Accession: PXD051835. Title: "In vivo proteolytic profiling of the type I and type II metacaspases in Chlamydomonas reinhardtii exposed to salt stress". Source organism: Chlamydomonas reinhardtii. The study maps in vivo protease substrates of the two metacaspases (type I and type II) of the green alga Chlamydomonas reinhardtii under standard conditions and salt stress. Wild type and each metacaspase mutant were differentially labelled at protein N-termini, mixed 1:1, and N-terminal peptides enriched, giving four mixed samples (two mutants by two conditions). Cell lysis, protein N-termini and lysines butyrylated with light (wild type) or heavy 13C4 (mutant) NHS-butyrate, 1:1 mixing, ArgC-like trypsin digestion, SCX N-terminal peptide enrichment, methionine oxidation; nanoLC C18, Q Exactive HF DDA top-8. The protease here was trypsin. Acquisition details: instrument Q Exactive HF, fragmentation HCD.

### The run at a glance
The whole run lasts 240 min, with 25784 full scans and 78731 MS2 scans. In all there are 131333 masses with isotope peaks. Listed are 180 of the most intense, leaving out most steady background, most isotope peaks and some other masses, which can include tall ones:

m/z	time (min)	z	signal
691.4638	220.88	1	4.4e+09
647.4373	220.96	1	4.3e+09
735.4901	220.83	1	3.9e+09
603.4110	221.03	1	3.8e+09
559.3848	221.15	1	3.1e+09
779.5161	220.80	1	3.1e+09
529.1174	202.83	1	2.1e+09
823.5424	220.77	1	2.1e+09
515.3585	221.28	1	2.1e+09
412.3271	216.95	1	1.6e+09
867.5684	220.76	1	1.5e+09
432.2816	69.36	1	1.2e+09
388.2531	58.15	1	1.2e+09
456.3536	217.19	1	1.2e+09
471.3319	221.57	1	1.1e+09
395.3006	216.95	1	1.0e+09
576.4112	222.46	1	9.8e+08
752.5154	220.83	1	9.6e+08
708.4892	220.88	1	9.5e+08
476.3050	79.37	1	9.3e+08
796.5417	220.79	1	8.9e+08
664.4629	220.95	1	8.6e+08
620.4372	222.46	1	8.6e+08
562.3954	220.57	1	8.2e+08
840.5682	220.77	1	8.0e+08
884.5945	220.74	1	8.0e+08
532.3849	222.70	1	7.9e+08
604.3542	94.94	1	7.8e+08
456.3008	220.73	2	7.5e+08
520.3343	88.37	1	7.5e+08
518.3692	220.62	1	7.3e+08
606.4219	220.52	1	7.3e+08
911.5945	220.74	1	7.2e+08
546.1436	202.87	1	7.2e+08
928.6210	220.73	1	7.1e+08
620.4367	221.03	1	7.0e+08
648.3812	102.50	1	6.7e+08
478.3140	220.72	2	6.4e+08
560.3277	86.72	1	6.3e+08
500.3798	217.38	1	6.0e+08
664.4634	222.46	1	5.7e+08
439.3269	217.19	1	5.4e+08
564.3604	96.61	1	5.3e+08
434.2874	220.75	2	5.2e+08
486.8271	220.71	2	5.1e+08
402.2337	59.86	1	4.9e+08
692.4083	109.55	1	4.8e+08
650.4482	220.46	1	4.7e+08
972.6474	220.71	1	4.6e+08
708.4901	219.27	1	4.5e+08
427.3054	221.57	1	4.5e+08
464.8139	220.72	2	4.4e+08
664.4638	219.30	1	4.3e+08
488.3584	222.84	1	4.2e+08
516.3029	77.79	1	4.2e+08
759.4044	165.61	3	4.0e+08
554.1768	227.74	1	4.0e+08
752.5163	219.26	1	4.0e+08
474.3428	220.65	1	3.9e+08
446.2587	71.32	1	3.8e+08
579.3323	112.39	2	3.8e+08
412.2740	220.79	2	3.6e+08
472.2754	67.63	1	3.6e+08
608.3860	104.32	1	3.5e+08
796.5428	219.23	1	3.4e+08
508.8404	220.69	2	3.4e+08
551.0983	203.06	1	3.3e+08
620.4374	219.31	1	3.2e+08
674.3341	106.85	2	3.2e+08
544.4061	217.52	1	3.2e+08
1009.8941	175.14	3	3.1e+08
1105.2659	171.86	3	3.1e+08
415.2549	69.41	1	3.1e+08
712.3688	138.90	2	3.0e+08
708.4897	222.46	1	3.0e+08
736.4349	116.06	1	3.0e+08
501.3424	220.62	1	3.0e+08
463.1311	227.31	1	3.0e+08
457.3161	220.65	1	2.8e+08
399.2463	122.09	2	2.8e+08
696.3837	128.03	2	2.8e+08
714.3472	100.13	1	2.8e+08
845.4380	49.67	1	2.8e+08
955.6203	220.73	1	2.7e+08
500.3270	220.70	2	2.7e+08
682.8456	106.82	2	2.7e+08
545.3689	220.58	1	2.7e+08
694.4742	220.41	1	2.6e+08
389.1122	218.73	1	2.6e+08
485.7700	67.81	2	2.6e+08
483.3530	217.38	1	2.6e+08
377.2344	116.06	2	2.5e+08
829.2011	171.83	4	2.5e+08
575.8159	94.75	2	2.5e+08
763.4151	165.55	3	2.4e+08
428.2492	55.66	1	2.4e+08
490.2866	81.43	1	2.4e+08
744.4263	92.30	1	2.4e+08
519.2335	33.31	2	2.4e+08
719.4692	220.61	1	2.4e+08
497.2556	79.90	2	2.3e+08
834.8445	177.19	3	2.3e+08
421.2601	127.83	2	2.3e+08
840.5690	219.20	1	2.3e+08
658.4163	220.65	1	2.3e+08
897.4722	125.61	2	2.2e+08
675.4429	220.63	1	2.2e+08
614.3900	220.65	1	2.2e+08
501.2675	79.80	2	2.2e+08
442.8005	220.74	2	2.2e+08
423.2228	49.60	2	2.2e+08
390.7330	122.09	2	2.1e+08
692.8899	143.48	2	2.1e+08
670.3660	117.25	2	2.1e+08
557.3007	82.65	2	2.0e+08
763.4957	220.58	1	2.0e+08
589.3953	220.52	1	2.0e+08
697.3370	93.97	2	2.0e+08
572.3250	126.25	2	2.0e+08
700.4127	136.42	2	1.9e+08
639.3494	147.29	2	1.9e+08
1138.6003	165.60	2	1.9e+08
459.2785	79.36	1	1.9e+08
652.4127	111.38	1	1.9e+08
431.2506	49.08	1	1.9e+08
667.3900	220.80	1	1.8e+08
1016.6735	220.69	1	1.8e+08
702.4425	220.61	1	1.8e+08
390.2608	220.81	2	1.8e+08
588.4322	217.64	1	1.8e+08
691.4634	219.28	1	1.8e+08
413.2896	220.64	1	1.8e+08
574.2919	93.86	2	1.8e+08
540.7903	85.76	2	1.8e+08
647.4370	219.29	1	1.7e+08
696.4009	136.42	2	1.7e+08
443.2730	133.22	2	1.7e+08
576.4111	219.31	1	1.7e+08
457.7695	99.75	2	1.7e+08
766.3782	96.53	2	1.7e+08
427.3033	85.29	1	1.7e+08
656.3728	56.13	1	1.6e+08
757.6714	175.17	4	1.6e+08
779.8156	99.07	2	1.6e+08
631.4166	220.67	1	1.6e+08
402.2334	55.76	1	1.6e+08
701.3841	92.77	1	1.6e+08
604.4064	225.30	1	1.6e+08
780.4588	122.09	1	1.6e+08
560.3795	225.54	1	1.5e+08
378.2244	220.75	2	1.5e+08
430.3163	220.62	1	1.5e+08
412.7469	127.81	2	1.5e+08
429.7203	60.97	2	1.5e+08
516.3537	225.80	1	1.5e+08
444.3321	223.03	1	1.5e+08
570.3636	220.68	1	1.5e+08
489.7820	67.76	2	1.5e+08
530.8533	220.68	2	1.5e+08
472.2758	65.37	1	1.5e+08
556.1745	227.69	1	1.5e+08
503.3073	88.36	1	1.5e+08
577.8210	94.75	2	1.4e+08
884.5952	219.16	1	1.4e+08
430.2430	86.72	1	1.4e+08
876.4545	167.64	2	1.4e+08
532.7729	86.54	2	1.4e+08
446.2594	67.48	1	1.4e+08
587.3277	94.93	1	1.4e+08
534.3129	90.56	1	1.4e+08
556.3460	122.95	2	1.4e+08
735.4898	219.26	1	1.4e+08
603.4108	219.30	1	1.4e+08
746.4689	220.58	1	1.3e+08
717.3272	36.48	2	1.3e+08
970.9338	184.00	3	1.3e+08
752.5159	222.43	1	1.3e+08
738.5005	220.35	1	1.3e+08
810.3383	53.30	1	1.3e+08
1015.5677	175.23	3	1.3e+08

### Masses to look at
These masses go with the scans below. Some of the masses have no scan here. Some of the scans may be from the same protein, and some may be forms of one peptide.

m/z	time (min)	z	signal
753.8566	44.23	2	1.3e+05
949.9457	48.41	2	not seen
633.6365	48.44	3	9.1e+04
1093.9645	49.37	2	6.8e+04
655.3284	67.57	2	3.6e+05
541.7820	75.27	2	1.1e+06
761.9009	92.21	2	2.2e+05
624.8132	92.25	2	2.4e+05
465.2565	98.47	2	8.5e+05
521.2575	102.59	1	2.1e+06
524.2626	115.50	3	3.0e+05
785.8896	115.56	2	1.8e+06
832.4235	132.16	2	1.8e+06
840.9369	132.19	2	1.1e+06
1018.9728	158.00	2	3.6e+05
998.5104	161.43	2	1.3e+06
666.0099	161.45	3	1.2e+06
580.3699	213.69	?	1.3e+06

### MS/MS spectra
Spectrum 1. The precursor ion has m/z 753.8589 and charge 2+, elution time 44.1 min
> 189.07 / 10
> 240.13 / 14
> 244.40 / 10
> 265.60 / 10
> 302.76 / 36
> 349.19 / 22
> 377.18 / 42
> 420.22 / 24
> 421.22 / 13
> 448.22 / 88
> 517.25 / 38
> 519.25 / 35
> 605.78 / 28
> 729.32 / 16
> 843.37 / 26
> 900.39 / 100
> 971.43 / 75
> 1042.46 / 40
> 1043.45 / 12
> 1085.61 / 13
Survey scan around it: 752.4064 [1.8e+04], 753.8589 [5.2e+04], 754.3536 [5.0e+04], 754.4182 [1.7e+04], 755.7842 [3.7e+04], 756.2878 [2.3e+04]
Call: QPAPAAAGGGPDGGGGGGR
Posterior probability: 0.90
Competing matches: nothing close
Peak identities:
900.39 y12
448.22 b5-17
971.43 y13
377.18 b4-17
1042.46 y14
517.25 y7
519.25 b6-17
605.78 y16^2
843.37 y11
729.32 y9
240.13 int APA

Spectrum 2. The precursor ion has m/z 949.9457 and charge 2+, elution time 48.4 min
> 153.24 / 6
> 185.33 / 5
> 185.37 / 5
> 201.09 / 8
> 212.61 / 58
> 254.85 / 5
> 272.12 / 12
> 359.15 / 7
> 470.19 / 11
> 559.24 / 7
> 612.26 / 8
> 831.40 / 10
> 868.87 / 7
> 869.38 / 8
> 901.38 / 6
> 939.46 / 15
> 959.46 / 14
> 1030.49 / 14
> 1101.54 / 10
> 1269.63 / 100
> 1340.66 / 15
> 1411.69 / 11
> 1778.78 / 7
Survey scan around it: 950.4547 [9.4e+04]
Call: SAEAEAAPAAAGAGAGAGAGSAGR
Posterior probability: 0.90
Competing matches: nothing close
Peak identities:
1269.63 y17
1340.66 y18
959.46 y13
1030.49 y14
272.12 int AEA
470.19 b5-18
1411.69 y19
1101.54 y15
831.40 y11
201.09 int AE
612.26 b7-18
869.38 b10
559.24 b6
359.15 b4

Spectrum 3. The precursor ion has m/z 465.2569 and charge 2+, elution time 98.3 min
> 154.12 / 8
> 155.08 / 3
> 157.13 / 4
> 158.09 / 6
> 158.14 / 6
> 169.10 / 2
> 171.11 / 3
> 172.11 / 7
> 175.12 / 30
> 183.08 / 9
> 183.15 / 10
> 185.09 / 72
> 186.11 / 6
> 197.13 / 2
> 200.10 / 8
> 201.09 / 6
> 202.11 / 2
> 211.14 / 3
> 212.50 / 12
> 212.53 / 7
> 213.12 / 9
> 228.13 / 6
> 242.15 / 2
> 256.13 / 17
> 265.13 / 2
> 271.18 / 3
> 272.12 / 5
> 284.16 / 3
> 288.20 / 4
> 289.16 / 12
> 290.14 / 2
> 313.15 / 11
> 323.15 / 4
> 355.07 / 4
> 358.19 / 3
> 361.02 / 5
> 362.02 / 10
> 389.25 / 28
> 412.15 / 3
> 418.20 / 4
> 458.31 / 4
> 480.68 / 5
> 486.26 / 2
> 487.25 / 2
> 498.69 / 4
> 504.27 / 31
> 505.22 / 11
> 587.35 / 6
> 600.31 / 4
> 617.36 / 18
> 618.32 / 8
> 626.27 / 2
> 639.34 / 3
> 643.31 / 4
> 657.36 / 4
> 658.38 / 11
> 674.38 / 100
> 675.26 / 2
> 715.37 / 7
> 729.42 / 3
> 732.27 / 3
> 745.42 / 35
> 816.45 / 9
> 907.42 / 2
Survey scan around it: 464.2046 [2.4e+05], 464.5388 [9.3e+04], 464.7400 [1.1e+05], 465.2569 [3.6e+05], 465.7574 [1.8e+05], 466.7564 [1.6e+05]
Call: [Acetyl]-AAAGLDTLR
Posterior probability: 0.99
Competing matches: nothing close
Peak identities:
674.38 y6
185.09 b2
745.42 y7
504.27 y4
175.12 y1
389.25 y3
617.36 y5
256.13 b3
313.15 b4
816.45 y8
200.10 int AAG
158.09 y1-17
228.13 a3
288.20 y2
657.36 y6-17
171.11 int GL
271.18 y2-17
487.25 y4-17
242.15 int AGL
486.26 y4-18

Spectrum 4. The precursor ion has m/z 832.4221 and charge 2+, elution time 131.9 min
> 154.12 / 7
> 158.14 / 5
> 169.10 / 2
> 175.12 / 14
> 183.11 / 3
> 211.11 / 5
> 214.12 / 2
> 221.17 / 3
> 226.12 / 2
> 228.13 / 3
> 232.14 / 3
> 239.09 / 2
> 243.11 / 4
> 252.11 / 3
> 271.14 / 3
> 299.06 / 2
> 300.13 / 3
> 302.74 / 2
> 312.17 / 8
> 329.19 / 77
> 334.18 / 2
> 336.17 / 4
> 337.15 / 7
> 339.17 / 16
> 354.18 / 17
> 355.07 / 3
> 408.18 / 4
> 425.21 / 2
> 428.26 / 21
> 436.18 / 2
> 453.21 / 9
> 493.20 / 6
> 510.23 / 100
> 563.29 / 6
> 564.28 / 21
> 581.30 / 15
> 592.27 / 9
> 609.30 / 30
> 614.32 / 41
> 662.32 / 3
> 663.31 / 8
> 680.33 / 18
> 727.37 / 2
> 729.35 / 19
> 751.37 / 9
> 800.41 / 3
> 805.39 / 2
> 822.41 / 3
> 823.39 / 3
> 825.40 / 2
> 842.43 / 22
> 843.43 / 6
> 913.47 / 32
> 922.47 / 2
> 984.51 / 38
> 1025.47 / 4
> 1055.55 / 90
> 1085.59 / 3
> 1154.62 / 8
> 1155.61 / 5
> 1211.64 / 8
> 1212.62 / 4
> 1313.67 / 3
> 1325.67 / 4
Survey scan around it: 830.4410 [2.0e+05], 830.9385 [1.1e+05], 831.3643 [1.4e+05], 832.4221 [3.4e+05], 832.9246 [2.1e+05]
Call: [Gln->pyro-Glu]-QVQNGVAAALDGEVPGR
Posterior probability: 0.99
Competing matches: nothing close
Peak identities:
510.23 b5
1055.55 y11
329.19 y3
614.32 y6
984.51 y10
913.47 y9
609.30 b6
842.43 y8
428.26 y4
729.35 y7
680.33 b7
339.17 b3
581.30 a6
175.12 y1
592.27 b6-17
453.21 b4
751.37 b8
1211.64 y13
312.17 y3-17
663.31 b7-17
1154.62 y12
493.20 b5-17
211.11 b2
243.11 int QN
1325.67 y14
271.14 int NGV
662.32 b7-18
822.41 b9
300.13 int QNG
228.13 int VQ
232.14 y2
183.11 a2
436.18 b4-17
214.12 int AAA
727.37 y15^2
425.21 a4
825.40 y8-17
805.39 b9-17

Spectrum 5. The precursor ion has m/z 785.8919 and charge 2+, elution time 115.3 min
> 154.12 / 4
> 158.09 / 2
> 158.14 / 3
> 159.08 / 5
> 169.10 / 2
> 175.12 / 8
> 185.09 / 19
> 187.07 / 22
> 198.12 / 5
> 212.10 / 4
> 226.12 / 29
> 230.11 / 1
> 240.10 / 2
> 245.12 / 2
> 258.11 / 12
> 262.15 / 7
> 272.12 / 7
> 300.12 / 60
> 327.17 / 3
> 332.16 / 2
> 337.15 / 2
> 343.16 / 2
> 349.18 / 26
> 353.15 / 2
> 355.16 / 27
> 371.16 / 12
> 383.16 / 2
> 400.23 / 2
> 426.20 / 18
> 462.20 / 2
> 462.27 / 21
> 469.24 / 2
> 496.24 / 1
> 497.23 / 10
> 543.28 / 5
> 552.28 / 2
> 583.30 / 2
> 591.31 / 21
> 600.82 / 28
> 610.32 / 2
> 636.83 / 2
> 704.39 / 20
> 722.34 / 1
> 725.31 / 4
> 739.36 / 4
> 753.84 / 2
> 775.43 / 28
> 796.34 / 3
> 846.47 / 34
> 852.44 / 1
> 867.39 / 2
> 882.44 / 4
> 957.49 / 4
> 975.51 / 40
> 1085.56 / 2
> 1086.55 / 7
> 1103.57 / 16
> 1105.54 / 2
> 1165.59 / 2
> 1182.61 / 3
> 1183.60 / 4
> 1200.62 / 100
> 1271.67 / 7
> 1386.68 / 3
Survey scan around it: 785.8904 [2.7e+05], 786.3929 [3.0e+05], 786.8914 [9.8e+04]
Call: [Acetyl]-AADAPQEAALEISSR
Posterior probability: 0.99
Competing matches: nothing close
Peak identities:
1200.62 y11
300.12 b3
975.51 y9
846.47 y8
226.12 int PQ
775.43 y7
600.82 y11^2
355.16 int PQE
349.18 y3
187.07 int AD
462.27 y4
591.31 y5
704.39 y6
185.09 b2
426.20 int APQE
1103.57 y10
371.16 b4
258.11 int QE
497.23 int PQEAA
175.12 y1
1271.67 y12
262.15 y2
272.12 a3
1086.55 y10-17
543.28 y10-18^2
198.12 int PQ-28
159.08 int AD-28
725.31 b7
1183.60 y11-17
957.49 y9-18
796.34 b8
1182.61 y11-18
1386.68 y13
610.32 int PQEAAL
343.16 a4
332.16 y3-17
867.39 b9
240.10 int QE-18
337.15 int PQE-18
1085.56 y10-18
552.28 y10^2
158.09 y1-17
353.15 b4-18
169.10 int AP
245.12 y2-17
230.11 int QE-28

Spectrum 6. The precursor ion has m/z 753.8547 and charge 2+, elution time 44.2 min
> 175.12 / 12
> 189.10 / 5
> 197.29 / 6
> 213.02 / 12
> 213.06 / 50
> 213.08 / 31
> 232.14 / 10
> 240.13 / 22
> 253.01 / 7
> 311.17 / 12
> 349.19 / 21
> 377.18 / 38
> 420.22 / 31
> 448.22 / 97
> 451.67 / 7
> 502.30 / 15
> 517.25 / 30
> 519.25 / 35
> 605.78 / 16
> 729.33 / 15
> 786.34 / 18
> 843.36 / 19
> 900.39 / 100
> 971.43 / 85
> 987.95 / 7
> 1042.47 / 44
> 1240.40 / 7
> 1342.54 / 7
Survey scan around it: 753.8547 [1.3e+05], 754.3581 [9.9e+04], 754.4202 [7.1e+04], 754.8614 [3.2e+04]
Same precursor as scan 1 and at about the same time. Shared peaks include that scan's y7, y9, y11, y12, y13, y14 and y16^2.
Call: QPAPAAAGGGPDGGGGGGR
Posterior probability: 0.99
Competing matches: nothing close
Peak identities:
900.39 y12
448.22 b5-17
971.43 y13
1042.47 y14
377.18 b4-17
519.25 b6-17
517.25 y7
240.13 int APA
843.36 y11
786.34 y10
605.78 y16^2
729.33 y9
175.12 y1
311.17 int APAA
232.14 y2

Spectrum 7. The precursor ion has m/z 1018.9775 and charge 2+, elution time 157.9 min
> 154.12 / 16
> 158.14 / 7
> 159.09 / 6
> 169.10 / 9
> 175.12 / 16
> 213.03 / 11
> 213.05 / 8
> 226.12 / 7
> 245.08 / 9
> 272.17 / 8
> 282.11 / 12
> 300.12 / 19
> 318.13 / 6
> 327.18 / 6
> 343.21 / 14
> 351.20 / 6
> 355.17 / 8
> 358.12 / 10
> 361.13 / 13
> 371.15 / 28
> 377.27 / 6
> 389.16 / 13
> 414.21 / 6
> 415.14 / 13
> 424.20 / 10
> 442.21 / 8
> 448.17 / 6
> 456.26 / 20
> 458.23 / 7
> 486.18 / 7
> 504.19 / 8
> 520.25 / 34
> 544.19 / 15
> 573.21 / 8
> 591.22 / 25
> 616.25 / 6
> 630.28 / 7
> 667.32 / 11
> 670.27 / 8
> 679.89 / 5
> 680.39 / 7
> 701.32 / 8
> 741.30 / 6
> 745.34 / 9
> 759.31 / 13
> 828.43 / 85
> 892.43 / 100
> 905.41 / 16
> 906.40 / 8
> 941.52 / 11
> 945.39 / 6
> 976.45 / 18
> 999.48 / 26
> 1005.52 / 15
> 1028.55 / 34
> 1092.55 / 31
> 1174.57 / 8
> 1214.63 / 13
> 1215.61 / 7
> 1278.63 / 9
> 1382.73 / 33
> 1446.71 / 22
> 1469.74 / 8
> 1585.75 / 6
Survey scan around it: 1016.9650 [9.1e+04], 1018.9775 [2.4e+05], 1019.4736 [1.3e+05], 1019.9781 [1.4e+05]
Call: [Acetyl]-TSSADSPAWSLPQFPM[Oxidation]TR
Posterior probability: 0.99
Competing matches: nothing close
Peak identities:
892.43 y7
828.43 y7-64
1028.55 y9-64
520.25 y4
1092.55 y9
371.15 b4-18
591.22 b6
1446.71 y12
456.26 y4-64
300.12 b3-18
175.12 y1
1005.52 y8
1214.63 y10-64
361.13 int SSAD
389.16 b4
759.31 b8
667.32 y5
941.52 y8-64
1278.63 y10
169.10 int PA
1469.74 y13-64
504.19 b5
670.27 b7-18
355.17 int PAW
442.21 int SPAW
573.21 b6-18
486.18 b5-18
226.12 int PQ
318.13 b3
741.30 b8-18
945.39 b9
159.09 imm(W)

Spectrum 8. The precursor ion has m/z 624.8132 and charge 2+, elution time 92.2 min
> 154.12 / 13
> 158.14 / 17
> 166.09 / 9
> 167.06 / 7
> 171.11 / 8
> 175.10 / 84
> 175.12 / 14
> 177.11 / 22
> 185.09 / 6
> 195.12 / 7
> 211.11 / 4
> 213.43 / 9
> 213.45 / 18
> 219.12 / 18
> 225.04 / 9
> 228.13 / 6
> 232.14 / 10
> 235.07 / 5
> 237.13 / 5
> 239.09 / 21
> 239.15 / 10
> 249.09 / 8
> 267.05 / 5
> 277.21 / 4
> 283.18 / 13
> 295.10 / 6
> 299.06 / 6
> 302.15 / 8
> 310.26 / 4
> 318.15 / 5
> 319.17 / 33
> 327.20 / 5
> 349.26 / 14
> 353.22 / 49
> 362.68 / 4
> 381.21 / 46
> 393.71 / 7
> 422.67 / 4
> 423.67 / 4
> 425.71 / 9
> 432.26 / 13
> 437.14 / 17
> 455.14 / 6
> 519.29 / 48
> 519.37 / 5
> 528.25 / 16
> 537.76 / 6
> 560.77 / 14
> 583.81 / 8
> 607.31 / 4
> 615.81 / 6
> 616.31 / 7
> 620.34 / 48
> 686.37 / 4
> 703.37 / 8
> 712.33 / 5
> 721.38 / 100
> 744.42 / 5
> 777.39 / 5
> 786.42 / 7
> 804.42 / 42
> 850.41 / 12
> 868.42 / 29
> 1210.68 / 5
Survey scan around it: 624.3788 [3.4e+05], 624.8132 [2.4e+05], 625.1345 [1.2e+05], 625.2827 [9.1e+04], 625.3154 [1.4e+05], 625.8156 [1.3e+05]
Call: [Gln->pyro-Glu]-QVGLM[Oxidation]TTSISGR
Posterior probability: 0.99
Competing matches: nothing close
Peak identities:
721.38 y7
353.22 a4
519.29 y5
620.34 y6
381.21 b4
804.42 y8-64
319.17 y3
868.42 y8
528.25 b5
175.12 y1
432.26 y4
850.41 y8-18
232.14 y2
425.71 y8-18^2
703.37 y7-18
302.15 y3-17
171.11 int GL
249.09 int M[Oxidation]T
616.31 p-17^2
615.81 p-18^2
318.15 int GLM[Oxidation]
712.33 b7-18
211.11 b2

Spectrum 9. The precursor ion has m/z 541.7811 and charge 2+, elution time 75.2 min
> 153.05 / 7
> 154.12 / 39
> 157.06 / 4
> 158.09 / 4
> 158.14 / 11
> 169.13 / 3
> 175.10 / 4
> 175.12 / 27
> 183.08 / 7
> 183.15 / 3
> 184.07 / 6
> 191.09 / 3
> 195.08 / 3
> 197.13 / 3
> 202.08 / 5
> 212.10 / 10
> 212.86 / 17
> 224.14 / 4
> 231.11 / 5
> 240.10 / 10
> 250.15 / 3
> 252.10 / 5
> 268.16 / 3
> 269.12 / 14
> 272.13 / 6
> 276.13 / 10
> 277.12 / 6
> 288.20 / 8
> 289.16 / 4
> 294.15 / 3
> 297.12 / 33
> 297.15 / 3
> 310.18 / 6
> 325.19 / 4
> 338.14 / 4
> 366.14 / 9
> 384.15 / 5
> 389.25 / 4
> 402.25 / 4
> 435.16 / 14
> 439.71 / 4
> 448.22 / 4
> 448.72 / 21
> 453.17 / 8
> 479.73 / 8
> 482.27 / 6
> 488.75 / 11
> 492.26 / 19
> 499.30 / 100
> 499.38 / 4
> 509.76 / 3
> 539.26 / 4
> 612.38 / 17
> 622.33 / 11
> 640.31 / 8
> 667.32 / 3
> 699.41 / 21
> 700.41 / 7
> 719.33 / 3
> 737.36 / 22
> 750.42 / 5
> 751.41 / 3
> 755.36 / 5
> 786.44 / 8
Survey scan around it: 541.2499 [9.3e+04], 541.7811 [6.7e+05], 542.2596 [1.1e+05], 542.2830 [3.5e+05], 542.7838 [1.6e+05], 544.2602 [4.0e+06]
Call: [Gln->pyro-Glu]-QAGGSSLPINR
Posterior probability: 0.99
Competing matches: nothing close
Peak identities:
499.30 y4
297.12 b4
175.12 y1
699.41 y6
612.38 y5
269.12 a4
212.10 a3
240.10 b3
366.14 b5-18
453.17 b6-18
786.44 y7
183.08 b2
482.27 y4-17
272.13 y2-17
184.07 int GGS-18
384.15 b5
202.08 int GGS
289.16 y2
402.25 y3
325.19 int PIN
158.09 y1-17

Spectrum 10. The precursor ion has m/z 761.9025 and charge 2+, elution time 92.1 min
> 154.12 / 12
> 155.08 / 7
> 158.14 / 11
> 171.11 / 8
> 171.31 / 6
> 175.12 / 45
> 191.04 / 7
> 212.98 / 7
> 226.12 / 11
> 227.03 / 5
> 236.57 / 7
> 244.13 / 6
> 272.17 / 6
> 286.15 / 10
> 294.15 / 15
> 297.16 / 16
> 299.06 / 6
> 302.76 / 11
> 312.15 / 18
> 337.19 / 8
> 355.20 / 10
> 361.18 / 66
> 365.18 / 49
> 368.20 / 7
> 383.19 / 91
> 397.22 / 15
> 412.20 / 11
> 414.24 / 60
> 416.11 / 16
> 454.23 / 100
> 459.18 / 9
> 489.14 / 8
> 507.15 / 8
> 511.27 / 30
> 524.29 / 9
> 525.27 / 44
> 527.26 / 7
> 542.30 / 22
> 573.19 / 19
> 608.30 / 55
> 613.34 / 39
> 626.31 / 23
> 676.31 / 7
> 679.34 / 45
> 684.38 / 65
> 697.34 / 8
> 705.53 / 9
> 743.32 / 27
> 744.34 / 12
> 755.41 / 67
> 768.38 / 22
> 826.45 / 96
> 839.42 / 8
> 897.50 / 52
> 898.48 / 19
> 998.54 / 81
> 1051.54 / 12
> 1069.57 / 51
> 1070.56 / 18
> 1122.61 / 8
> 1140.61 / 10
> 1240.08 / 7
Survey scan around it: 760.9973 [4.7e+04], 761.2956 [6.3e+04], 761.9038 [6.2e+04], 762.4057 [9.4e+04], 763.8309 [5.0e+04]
Call: [Gln->pyro-Glu]-QVTAAATAAAAAQPAAR
Posterior probability: 0.99
Competing matches: nothing close
Peak identities:
454.23 b5
826.45 y9
383.19 b4
998.54 y11
755.41 y8
684.38 y7
414.24 y4
608.30 b7-18
897.50 y10
1069.57 y12
365.18 b4-18
175.12 y1
679.34 b8-18
525.27 b6
613.34 y6
626.31 b7
768.38 b9
542.30 y5
312.15 b3
297.16 int AQP
397.22 y4-17
294.15 b3-18
226.12 int QP
355.20 a4
1140.61 y13
1122.61 y13-18
839.42 b10
368.20 int AAQP
244.13 int TAA

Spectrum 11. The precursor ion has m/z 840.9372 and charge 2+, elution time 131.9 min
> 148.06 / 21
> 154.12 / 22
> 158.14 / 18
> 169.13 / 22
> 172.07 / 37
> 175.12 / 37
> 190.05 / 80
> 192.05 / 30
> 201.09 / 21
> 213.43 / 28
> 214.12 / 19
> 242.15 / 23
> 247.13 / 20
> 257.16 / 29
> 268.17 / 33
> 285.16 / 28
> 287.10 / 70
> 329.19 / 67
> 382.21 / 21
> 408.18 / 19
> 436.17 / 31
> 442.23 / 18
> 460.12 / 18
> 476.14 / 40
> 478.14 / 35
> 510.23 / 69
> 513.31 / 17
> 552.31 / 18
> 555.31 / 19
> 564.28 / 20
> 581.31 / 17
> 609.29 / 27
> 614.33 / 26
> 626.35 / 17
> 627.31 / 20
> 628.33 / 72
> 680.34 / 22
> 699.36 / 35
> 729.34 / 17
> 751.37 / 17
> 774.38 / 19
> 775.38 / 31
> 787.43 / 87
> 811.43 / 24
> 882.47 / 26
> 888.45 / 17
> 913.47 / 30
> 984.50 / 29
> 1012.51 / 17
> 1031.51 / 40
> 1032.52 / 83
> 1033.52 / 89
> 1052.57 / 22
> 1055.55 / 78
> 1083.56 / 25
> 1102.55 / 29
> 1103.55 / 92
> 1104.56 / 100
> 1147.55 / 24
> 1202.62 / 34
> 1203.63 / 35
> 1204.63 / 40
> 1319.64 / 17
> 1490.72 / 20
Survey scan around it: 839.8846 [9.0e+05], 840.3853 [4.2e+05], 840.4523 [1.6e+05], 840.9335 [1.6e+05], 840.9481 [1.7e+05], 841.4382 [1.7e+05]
Compared with scan 4, the neutral mass is about 17.03 Da heavier. Recurring here: that scan's y1, y3, y6, y7, y9, y10 and y11.
Call: QVQNGVAAALDGEVPGR
Posterior probability: 0.90
Competing matches: nothing close
Peak identities:
1055.55 y11
510.23 b5-17
329.19 y3
175.12 y1
913.47 y9
984.50 y10
609.29 b6-17
614.33 y6
680.34 b7-17
729.34 y7
751.37 b8-17

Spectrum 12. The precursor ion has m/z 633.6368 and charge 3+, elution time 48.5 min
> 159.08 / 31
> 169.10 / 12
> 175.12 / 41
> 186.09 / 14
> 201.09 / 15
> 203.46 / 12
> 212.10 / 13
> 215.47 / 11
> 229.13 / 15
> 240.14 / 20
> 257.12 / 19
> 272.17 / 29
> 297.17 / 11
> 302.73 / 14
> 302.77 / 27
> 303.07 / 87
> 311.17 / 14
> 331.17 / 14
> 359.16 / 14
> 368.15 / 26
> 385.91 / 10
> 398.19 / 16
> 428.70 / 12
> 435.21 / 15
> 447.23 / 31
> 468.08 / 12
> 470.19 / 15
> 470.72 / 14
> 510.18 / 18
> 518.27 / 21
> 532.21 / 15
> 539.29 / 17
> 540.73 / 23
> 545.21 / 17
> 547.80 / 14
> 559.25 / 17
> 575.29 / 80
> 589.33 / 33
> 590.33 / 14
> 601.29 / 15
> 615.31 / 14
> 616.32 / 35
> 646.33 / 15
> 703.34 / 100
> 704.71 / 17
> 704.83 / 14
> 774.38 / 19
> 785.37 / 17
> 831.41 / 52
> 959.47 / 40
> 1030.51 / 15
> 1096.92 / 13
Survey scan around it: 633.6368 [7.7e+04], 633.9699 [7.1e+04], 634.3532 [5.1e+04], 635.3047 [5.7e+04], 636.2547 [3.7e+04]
Same neutral mass as scan 2, in a different charge state and at about the same time. Recurring here: scan 2's b4, b6, y11 and y13.
Call: SAEAEAAPAAAGAGAGAGAGSAGR
Posterior probability: 0.99
Competing matches: nothing close
Peak identities:
703.34 y9
575.29 y7
831.41 y11
175.12 y1
959.47 y13
447.23 y5
159.08 b2
518.27 y6
240.14 int AAP
774.38 y10
257.12 int AGAG
559.25 b6
1030.51 y14
201.09 int AE
470.19 b5-18
646.33 y8
359.16 b4
186.09 int GAG
311.17 int AAPA
169.10 int AP

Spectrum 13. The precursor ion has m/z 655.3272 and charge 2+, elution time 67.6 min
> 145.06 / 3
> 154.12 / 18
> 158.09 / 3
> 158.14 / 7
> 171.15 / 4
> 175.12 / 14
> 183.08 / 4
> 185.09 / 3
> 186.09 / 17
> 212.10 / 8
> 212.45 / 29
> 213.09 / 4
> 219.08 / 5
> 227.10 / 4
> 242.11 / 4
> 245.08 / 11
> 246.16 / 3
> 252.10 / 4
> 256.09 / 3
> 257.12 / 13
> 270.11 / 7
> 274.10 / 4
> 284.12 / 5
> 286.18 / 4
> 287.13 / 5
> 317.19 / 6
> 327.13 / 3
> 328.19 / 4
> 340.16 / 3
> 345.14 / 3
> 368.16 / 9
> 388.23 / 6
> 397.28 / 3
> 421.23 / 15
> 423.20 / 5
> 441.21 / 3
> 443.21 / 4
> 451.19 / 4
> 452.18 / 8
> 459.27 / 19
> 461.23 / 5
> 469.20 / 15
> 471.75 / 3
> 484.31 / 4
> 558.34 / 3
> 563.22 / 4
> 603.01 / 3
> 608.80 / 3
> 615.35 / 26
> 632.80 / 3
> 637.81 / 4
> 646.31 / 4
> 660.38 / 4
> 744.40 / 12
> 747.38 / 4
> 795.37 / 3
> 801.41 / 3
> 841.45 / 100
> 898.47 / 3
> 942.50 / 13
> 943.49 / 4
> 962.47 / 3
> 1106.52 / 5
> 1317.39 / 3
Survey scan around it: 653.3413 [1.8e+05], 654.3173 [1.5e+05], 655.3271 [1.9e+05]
Call: [Gln->pyro-Glu]-QAGQTPEGVAAAAR
Posterior probability: 0.99
Competing matches: nothing close
Peak identities:
841.45 y9
615.35 y7
459.27 y5
186.09 int GQ
469.20 b5
421.23 y9^2
175.12 y1
942.50 y10
257.12 int AGQ
744.40 y8
368.16 b4
452.18 b5-17
212.10 a3
317.19 y3
388.23 y4
287.13 int GQT
284.12 int PEG
183.08 b2
646.31 p-18^2
451.19 b5-18
227.10 int PE
558.34 y6
246.16 y2
158.09 y1-17
340.16 a4
471.75 y10^2
441.21 a5

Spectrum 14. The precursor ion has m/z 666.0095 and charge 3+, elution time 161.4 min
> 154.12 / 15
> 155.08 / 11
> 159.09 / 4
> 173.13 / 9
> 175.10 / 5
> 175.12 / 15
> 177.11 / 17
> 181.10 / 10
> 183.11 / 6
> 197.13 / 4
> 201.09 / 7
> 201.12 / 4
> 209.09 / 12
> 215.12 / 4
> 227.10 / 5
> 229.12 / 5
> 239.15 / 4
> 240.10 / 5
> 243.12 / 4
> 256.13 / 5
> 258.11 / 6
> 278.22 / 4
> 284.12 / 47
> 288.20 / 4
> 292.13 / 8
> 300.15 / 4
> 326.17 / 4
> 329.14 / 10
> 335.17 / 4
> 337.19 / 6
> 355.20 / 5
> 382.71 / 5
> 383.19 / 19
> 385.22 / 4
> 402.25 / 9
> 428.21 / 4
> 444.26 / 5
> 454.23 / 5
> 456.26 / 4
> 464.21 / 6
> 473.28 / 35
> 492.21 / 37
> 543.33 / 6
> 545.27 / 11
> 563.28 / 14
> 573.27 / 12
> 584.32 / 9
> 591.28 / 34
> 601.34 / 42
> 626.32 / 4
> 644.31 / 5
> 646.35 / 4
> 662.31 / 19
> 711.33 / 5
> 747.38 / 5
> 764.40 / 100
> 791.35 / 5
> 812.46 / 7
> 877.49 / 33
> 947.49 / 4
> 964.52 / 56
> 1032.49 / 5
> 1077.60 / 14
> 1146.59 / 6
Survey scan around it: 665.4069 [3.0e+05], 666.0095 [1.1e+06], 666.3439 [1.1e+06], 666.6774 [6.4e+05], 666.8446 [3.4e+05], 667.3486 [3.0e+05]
Call: [Gln->pyro-Glu]-QPGPEVAEQLSIYQANLR
Posterior probability: 0.99
Competing matches: nothing close
Peak identities:
764.40 y6
964.52 y8
284.12 int GPE
601.34 y5
492.21 b5
473.28 y4
591.28 b6
877.49 y7
662.31 b7
383.19 int GPEV
175.12 y1
563.28 a6
1077.60 y9
573.27 b6-18
209.09 b2
155.08 int PG
329.14 int AEQ
181.10 a2
584.32 y5-17
402.25 y3
173.13 int LS-28
292.13 int YQ
201.09 int AE
464.21 a5
258.11 int EQ
183.11 int LS-18
791.35 b8
644.31 b7-18
240.10 int EQ-18
227.10 int PE
382.71 y6^2
1032.49 b10
747.38 y6-17
229.12 int EV
326.17 int PEV
300.15 int EVA
456.26 y4-17
428.21 int VAEQ
201.12 int LS
385.22 y3-17
947.49 y8-17
288.20 y2

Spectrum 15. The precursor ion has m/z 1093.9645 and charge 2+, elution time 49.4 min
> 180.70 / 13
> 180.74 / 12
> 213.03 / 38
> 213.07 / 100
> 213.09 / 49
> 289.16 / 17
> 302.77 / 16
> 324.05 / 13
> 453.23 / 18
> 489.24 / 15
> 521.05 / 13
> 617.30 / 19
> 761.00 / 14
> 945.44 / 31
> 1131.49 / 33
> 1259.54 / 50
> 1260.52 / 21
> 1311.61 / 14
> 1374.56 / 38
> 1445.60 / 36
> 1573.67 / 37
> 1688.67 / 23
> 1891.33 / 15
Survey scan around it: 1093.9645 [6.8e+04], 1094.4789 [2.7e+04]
Call: GGADGAANGAADGAGEGAAEGAAEGGR
Posterior probability: 0.90
Competing matches: nothing close
Peak identities:
1259.54 y15
1374.56 y16
1573.67 y19
1445.60 y17
1131.49 y13
945.44 y11
617.30 y7
289.16 y3
489.24 y5

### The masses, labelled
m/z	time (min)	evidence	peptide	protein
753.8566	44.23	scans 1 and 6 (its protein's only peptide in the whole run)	QPAPAAAGGGPDGGGGGGR	PPPDE domain-containing protein (A0A2K3CTN3) (rests on one peptide)
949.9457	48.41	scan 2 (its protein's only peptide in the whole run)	SAEAEAAPAAAGAGAGAGAGSAGR	Uncharacterized protein (A8HUB6) (rests on one peptide)
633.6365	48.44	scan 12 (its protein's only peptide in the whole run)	SAEAEAAPAAAGAGAGAGAGSAGR	Uncharacterized protein (A8HUB6) (rests on one peptide)
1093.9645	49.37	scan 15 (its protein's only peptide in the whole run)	GGADGAANGAADGAGEGAAEGAAEGGR	DNA/RNA-binding protein Alba-like domain-containing protein (A0A2K3DFH7) (rests on one peptide)
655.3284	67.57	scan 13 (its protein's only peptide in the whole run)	[Gln->pyro-Glu]-QAGQTPEGVAAAAR	Uncharacterized protein (A0A2K3DDI7) (rests on one peptide)
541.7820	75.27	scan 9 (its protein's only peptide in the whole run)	[Gln->pyro-Glu]-QAGGSSLPINR	Uncharacterized protein (A0A2K3DC38) (rests on one peptide)
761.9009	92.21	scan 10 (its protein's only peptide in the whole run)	[Gln->pyro-Glu]-QVTAAATAAAAAQPAAR	Uncharacterized protein (A0A2K3DKL4) (rests on one peptide)
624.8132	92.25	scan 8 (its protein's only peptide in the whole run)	[Gln->pyro-Glu]-QVGLM[Oxidation]TTSISGR	Uncharacterized protein (A8IWW0) (rests on one peptide)
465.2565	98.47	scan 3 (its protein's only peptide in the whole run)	[Acetyl]-AAAGLDTLR	PF20 (rests on one peptide)
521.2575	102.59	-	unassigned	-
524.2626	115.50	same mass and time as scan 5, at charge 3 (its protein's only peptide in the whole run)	[Acetyl]-AADAPQEAALEISSR	RRM domain-containing protein (A0A2K3CUS5) (rests on one peptide)
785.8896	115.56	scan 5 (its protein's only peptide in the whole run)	[Acetyl]-AADAPQEAALEISSR	RRM domain-containing protein (A0A2K3CUS5) (rests on one peptide)
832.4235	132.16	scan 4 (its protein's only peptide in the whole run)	[Gln->pyro-Glu]-QVQNGVAAALDGEVPGR	Lipid-binding serum glycoprotein C-terminal domain-containing protein (A0A2K3DNW6) (rests on one peptide)
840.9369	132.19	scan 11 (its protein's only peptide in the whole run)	QVQNGVAAALDGEVPGR	Lipid-binding serum glycoprotein C-terminal domain-containing protein (A0A2K3DNW6) (rests on one peptide)
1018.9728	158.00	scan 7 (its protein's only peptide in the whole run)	[Acetyl]-TSSADSPAWSLPQFPM[Oxidation]TR	carotenoid 9,10-dioxygenase (A8J2Q9) (rests on one peptide)
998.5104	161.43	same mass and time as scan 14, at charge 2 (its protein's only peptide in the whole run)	[Gln->pyro-Glu]-QPGPEVAEQLSIYQANLR	CFAP58 (rests on one peptide)
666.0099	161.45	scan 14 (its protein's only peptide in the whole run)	[Gln->pyro-Glu]-QPGPEVAEQLSIYQANLR	CFAP58 (rests on one peptide)
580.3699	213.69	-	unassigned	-